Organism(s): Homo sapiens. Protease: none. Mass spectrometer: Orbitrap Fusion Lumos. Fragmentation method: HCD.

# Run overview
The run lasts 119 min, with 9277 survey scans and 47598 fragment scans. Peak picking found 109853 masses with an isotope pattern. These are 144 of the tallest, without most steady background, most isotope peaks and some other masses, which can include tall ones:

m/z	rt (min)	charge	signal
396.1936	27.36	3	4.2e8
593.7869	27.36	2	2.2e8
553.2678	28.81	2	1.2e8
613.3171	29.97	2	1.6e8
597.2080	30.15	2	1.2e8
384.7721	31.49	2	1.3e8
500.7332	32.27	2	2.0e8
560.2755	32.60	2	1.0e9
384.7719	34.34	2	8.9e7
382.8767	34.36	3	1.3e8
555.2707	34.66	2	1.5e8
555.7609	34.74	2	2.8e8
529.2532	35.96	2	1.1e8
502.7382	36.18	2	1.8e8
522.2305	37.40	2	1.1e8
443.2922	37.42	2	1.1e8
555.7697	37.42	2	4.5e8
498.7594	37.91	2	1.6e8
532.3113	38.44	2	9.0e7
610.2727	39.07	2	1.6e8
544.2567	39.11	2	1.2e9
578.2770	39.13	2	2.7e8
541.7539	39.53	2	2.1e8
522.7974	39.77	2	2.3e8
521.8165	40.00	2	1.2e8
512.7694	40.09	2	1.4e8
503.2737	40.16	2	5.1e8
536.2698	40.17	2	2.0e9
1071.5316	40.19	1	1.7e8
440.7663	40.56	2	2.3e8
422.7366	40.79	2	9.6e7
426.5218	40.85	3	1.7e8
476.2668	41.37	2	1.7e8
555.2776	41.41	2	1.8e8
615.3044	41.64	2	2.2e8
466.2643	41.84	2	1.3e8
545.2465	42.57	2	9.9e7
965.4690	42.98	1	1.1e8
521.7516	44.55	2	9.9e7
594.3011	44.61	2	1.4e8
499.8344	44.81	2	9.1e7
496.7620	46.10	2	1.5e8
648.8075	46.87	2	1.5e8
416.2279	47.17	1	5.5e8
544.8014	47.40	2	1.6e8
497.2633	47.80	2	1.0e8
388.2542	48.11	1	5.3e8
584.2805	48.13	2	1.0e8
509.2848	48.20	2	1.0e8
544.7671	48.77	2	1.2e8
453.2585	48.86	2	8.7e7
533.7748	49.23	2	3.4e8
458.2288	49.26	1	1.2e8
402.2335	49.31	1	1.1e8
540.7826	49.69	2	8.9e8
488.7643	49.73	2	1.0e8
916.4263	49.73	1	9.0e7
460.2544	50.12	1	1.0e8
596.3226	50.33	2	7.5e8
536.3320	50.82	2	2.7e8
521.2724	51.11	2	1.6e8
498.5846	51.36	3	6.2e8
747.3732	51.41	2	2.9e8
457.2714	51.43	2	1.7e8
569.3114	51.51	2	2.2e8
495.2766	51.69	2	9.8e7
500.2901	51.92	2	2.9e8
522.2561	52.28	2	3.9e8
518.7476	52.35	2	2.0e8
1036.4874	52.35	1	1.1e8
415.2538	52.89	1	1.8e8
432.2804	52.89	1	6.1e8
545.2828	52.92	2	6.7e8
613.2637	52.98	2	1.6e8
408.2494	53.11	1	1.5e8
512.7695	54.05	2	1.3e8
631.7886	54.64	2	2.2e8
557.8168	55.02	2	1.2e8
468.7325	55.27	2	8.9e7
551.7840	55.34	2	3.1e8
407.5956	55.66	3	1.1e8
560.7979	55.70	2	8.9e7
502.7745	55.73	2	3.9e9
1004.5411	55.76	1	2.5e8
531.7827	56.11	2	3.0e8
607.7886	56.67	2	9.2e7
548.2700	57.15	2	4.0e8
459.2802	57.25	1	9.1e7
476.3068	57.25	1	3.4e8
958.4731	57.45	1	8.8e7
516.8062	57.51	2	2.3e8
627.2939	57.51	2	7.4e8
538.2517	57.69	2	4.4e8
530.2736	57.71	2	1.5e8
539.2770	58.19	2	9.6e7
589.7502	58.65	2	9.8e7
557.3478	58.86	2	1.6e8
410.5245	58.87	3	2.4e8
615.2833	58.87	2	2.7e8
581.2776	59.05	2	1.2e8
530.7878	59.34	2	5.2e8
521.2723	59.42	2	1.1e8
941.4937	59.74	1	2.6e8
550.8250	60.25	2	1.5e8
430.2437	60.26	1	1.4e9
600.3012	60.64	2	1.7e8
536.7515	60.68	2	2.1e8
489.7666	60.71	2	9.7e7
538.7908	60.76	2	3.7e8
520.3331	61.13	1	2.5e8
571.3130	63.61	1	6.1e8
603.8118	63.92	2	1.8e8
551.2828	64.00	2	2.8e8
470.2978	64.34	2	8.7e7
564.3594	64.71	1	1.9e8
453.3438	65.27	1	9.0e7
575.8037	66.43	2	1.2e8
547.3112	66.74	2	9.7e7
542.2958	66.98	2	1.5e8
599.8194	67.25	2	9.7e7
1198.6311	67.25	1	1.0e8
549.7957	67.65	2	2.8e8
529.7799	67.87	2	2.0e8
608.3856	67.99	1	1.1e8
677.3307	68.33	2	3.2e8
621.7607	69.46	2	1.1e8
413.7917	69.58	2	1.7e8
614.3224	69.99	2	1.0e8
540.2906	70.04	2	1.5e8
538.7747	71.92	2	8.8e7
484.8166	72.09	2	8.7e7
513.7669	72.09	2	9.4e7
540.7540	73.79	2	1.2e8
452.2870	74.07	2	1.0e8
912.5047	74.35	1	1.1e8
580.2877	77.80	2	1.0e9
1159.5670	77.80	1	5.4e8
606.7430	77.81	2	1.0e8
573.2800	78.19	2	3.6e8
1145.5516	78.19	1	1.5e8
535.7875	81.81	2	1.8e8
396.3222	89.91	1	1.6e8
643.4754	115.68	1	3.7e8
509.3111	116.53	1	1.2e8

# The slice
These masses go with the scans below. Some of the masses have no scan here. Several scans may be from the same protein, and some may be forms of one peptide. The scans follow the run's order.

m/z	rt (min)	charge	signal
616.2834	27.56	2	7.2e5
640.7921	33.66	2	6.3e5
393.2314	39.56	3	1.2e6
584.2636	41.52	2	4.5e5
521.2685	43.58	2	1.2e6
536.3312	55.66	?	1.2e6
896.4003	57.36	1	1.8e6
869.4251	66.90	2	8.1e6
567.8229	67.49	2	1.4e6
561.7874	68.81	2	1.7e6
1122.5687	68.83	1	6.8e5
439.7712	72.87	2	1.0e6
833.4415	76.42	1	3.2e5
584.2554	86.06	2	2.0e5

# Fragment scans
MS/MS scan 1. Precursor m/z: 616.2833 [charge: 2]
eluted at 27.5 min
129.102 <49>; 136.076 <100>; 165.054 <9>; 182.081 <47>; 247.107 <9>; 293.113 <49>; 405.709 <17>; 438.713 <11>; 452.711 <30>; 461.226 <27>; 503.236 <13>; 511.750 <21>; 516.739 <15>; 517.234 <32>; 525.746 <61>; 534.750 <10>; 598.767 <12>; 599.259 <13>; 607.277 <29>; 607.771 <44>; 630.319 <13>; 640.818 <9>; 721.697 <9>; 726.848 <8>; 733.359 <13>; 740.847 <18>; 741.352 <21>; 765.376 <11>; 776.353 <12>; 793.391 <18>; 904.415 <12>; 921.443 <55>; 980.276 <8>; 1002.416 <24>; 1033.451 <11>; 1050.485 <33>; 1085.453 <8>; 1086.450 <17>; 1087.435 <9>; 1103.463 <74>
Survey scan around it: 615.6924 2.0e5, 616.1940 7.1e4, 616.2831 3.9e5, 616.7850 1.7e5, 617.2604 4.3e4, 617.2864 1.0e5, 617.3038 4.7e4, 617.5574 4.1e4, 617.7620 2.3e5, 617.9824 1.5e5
What each peak is:
y1: 182.081
y7: 1002.416
y8: 1103.463
b5: 630.319
b6: 793.391
b7: 921.443
b7^2+: 461.226
b8: 1050.485
b8^2+: 525.746
y2-H2O: 293.113
y8-H2O: 1085.453
b6-NH3: 776.353
b7-NH3: 904.415
b7-NH3^2+: 452.711
b8-NH3: 1033.451
b8-H2O^2+: 516.739
b8-NH3^2+: 517.234
precursor-H2O^2+: 607.277
precursor-NH3^2+: 607.771
immonium Y: 136.076
Peptide candidates:
1. KTDREYQEY - 0.99

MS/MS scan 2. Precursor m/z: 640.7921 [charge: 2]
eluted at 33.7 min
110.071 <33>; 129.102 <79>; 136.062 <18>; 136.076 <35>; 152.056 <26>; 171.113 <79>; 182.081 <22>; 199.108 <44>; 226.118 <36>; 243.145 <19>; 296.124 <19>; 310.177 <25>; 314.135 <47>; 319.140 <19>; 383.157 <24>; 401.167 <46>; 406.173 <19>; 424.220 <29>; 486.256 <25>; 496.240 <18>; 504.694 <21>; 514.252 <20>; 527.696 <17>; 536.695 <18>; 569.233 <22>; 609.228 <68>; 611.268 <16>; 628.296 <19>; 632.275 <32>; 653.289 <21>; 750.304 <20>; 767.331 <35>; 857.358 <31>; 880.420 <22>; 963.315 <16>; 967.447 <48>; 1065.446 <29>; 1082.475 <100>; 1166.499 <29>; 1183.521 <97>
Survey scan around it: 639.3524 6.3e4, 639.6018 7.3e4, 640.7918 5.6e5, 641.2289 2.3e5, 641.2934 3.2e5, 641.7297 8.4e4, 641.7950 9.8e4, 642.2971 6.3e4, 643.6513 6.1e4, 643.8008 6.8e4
What each peak is:
y1: 182.081
y2: 310.177
y3: 424.220
y5: 653.289
y6: 767.331
y7: 880.420
y8: 967.447
y9: 1082.475
y10: 1183.521
b2: 199.108
b3: 314.135
b4: 401.167
b5: 514.252
b6: 628.296
b8: 857.358
y6-NH3: 750.304
y9-NH3: 1065.446
y10-NH3: 1166.499
b3-H2O: 296.124
b4-H2O: 383.157
b5-H2O: 496.240
b6-NH3: 611.268
a2: 171.113
a5: 486.256
precursor-NH3^2+: 632.275
int NK: 243.145
immonium Y: 136.076
Peptide candidates:
1. PTDSLNNDNKY - 0.99

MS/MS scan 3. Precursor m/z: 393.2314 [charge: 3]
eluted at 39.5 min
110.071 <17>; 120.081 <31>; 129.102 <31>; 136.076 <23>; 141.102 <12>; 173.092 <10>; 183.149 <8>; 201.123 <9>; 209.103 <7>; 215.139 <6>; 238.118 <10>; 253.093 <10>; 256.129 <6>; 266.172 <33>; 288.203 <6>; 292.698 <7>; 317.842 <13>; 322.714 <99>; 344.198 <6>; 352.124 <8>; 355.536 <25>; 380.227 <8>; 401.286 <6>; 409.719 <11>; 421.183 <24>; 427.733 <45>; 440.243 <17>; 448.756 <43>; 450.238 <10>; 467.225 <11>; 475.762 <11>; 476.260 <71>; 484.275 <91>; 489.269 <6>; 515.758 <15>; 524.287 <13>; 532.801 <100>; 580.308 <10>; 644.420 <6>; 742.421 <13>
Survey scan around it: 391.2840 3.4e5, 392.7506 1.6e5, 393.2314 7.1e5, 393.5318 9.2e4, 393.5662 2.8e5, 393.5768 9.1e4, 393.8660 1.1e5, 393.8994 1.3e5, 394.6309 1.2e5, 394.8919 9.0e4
What each peak is:
y2: 288.203
y3: 401.286
y5: 644.420
y5^2+: 322.714
y6^2+: 380.227
y7^2+: 448.756
y8^2+: 484.275
y9^2+: 532.801
y9^3+: 355.536
y6-NH3: 742.421
y7-NH3^2+: 440.243
y8-NH3^2+: 475.762
y9-NH3^2+: 524.287
a2: 183.149
int AH: 209.103
int HD: 253.093
int PAHD: 421.183
immonium H: 110.071
Peptide candidates:
1. LPAHDSRLRL - 0.99

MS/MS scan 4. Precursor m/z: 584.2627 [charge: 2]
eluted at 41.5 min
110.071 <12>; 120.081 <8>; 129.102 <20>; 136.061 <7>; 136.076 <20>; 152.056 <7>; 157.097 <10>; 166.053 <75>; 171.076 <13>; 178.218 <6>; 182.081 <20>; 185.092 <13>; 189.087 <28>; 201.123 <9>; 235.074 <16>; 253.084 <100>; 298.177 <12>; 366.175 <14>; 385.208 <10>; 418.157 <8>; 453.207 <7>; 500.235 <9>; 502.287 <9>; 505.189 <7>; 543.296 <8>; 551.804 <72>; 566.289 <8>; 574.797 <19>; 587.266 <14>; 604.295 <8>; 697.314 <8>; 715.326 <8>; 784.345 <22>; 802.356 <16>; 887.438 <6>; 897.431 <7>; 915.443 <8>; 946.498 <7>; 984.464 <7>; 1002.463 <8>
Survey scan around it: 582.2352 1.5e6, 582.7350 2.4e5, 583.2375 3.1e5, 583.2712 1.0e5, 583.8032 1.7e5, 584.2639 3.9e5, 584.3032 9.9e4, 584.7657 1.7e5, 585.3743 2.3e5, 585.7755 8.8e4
What each peak is:
y1: 166.053
y2: 253.084
y3: 366.175
y4: 453.207
b2: 185.092
b3: 298.177
b4: 385.208
b6: 587.266
b7: 715.326
b8: 802.356
b9: 915.443
b10: 1002.463
y2-CH4SO: 189.087
y2-H2O: 235.074
b7-H2O: 697.314
b8-H2O: 784.345
b9-H2O: 897.431
b10-H2O: 984.464
a2: 157.097
int IS: 201.123
int SSDQ: 418.157
int PISSD: 500.235
Peptide candidates:
1. SPISSDQSLSM(+15.99) - 0.99

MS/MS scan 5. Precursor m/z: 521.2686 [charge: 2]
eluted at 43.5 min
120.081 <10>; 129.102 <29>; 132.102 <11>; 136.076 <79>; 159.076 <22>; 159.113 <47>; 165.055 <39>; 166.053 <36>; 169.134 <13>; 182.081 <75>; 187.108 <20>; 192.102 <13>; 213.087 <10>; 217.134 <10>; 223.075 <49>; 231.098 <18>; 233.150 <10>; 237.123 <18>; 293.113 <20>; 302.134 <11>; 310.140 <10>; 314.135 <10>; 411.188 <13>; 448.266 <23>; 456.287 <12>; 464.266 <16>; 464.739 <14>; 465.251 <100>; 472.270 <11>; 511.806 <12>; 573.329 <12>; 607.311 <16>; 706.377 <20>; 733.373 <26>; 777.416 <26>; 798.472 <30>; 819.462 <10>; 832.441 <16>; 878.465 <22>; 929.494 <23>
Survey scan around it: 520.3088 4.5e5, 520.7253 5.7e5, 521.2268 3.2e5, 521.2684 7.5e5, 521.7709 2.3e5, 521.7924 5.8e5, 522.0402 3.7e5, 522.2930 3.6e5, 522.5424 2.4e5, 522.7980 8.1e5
What each peak is:
y1: 166.053
y2: 223.075
y7: 777.416
y8: 878.465
b5: 607.311
b6: 706.377
b7: 819.462
y2-CH4SO: 159.076
a2: 237.123
immonium Y: 136.076
Peptide candidates:
1. YTDKVVIGM(+15.99) - 0.99

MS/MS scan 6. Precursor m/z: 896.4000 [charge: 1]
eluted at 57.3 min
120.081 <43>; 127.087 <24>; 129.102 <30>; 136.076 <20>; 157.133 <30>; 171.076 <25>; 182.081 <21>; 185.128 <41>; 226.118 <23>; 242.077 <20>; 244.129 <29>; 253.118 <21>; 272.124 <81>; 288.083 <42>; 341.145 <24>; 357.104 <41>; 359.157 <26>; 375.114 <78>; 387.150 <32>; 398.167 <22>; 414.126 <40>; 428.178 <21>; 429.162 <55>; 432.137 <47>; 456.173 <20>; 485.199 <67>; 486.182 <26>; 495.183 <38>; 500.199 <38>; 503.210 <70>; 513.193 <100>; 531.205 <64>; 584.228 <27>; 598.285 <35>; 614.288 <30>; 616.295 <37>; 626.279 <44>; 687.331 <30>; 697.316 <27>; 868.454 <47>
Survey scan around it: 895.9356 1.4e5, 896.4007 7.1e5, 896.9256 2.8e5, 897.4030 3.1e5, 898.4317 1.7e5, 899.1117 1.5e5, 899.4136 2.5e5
What each peak is:
y1: 182.081
y2: 253.118
b4: 375.114
b5: 432.137
b6: 531.205
b4-H2O: 357.104
b5-H2O: 414.126
b6-H2O: 513.193
b7-H2O: 626.279
b8-H2O: 697.316
a6: 503.210
int DGV: 272.124
int DDG: 288.083
int DDGV: 387.150
immonium Y: 136.076
Peptide candidates:
1. GSDDGVLAY - 0.99

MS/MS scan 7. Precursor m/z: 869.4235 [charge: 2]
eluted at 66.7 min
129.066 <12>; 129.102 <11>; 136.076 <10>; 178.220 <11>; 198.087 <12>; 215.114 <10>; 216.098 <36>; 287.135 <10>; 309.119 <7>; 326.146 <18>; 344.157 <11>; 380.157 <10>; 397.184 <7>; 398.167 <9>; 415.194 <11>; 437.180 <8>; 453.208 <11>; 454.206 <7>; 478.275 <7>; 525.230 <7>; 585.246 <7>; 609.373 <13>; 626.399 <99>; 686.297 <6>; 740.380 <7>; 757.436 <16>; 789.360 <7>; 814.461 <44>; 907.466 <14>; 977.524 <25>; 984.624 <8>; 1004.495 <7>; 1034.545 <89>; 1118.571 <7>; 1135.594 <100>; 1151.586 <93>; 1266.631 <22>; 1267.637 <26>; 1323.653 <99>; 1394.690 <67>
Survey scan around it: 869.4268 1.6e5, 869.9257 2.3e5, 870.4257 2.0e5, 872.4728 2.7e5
What each peak is: none made
Peptide candidates: no confident match

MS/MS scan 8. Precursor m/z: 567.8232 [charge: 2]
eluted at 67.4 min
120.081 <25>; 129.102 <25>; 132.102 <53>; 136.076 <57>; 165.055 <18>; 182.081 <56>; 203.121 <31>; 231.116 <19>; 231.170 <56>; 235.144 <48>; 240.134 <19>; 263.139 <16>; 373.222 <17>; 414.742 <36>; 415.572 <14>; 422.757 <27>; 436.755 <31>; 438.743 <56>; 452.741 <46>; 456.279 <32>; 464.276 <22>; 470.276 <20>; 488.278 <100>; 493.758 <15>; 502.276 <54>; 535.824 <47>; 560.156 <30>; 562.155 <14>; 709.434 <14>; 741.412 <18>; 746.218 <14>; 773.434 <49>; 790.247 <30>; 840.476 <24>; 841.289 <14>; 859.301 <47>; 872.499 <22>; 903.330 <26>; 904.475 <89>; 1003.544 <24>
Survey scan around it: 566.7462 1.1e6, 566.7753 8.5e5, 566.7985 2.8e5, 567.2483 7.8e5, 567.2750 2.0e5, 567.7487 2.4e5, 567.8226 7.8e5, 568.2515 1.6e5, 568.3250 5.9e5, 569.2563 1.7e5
What each peak is:
y1: 132.102
y2: 231.170
b6: 773.434
b7: 904.475
b7^2+: 452.741
b8: 1003.544
b8^2+: 502.276
b6-CH4SO: 709.434
b7-CH4SO: 840.476
b8-NH3^2+: 493.758
precursor-CH4SO^2+: 535.824
Peptide candidates:
1. DM(+15.99)KRLIMVL - 0.80
2. YVIDDKVAVL - 0.05

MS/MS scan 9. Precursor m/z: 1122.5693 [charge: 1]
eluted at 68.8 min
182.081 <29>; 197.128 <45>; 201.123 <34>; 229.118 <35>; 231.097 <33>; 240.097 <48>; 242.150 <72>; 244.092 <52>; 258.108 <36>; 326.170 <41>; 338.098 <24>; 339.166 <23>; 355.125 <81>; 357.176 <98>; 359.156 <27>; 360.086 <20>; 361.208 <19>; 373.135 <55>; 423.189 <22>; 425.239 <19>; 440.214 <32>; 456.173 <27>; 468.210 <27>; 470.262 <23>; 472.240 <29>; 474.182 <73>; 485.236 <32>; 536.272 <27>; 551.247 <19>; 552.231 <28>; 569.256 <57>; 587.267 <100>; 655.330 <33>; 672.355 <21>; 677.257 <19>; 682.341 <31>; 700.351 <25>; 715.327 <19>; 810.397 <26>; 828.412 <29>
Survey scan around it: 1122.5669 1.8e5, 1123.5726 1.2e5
What each peak is:
y1: 182.081
b4: 472.240
b5: 587.267
b6: 700.351
b7: 828.412
b5-H2O: 569.256
b6-H2O: 682.341
b7-H2O: 810.397
a6: 672.355
int EQD-H2O: 355.125
int QDL: 357.176
int TEQ: 359.156
int EQD: 373.135
int DLQL: 470.262
int TEQD: 474.182
int QDLQ: 485.236
Peptide candidates:
1. LTEQDLQLY - 0.99

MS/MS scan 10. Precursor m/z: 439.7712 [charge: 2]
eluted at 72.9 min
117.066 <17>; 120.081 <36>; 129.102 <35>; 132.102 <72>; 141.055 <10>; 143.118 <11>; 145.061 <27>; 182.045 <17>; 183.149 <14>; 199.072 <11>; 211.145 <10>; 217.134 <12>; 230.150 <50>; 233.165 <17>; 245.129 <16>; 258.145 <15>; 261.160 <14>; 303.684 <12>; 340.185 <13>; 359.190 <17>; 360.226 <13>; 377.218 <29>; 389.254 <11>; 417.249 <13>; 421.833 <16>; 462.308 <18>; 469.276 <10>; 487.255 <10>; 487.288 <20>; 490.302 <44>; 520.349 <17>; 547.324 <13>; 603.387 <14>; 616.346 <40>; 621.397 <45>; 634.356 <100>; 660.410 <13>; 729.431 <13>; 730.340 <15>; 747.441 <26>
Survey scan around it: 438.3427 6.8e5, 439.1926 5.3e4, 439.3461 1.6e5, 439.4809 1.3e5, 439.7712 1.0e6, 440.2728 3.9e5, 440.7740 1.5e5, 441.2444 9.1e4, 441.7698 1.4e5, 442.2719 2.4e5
What each peak is:
y1: 132.102
y4: 520.349
y5: 621.397
b2: 145.061
b3: 258.145
b4: 359.190
b5: 487.288
b6: 634.356
b7: 747.441
y5-H2O: 603.387
b5-H2O: 469.276
b6-H2O: 616.346
b7-H2O: 729.431
a2: 117.066
a3: 230.150
int FI-CO: 233.165
int FI: 261.160
int TKF: 377.218
int KFI: 389.254
int LTKF: 490.302
immonium F: 120.081
Peptide candidates:
1. SGLTKFIL - 0.99

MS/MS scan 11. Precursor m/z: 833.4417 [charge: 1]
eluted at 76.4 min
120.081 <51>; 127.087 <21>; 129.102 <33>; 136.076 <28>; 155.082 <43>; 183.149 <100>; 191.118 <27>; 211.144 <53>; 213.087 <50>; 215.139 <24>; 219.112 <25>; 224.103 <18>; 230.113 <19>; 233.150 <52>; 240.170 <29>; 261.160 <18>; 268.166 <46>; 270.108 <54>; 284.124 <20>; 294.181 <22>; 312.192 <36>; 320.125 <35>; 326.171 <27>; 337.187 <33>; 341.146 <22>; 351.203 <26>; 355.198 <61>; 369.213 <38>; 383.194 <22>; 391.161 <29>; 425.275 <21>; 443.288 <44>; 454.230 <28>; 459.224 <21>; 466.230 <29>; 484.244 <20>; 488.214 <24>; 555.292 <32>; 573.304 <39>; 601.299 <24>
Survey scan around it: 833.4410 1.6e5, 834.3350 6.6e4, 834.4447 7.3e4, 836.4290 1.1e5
What each peak is:
y2: 233.150
y4: 443.288
b2: 219.112
b4: 391.161
b5: 488.214
b6: 601.299
y2-H2O: 215.139
y4-H2O: 425.275
a2: 191.118
a6: 573.304
int GPI: 268.166
int DGP: 270.108
int PIT-H2O: 294.181
int PIT: 312.192
int FDG: 320.125
int GPIT: 369.213
int DGPI: 383.194
immonium F: 120.081
Peptide candidates:
1. AFDGPITI - 0.75
2. AGFDPLLT - 0.10

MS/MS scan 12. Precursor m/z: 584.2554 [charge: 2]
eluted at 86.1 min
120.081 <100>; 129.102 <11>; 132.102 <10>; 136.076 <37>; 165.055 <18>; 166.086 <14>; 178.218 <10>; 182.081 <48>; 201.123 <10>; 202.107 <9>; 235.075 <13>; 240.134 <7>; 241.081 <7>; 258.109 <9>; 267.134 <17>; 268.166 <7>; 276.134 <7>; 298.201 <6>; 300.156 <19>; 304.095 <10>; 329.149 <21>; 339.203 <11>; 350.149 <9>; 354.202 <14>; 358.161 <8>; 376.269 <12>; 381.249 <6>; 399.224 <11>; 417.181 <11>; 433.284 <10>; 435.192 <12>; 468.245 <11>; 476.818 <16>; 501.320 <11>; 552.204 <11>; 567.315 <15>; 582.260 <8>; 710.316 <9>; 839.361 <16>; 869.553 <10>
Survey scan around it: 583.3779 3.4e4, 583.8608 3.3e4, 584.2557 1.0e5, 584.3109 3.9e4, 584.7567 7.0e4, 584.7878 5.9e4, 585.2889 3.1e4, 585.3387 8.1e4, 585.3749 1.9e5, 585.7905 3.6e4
What each peak is:
y1: 182.081
y2: 329.149
b2: 235.075
b4: 435.192
b5: 582.260
b6: 710.316
b7: 839.361
b3-CH4SO: 258.109
b3-H2O: 304.095
b4-H2O: 417.181
int SL: 201.123
int FQ: 276.134
immonium F: 120.081
immonium Y: 136.076
Peptide candidates:
1. M(+15.99)SSLFQEFY - 0.99

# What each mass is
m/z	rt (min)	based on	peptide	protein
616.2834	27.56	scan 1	KTDREYQEY	SEC63
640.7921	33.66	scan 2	PTDSLNNDNKY	USP22
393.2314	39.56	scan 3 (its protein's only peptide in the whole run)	LPAHDSRLRL	KRCC1 (rests on one peptide)
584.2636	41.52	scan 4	SPISSDQSLSM(+15.99)	MED1
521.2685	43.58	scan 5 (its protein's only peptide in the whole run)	YTDKVVIGM(+15.99)	ENO1 (rests on one peptide)
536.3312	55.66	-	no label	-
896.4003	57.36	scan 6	GSDDGVLAY	PTCH1
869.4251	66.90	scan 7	no label	-
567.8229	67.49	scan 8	DM(+15.99)KRLIMVL (uncertain)	SEC63, if the peptide is right
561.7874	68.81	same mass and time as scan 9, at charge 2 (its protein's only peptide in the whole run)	LTEQDLQLY	JAK2 (rests on one peptide)
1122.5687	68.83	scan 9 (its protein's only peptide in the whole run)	LTEQDLQLY	JAK2 (rests on one peptide)
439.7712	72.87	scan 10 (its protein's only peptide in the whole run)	SGLTKFIL	IFI27 (rests on one peptide)
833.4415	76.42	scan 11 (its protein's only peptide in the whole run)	AFDGPITI (uncertain)	CD44, if the peptide is right (rests on one peptide)
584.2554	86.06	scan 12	M(+15.99)SSLFQEFY	USP22

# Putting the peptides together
- Scans 2 and 12: 2 peptides of Ubiquitin carboxyl-terminal hydrolase 22 (USP22, Q9UPT9). These scans cover residues 224-232 and 453-463 of its 525 residues.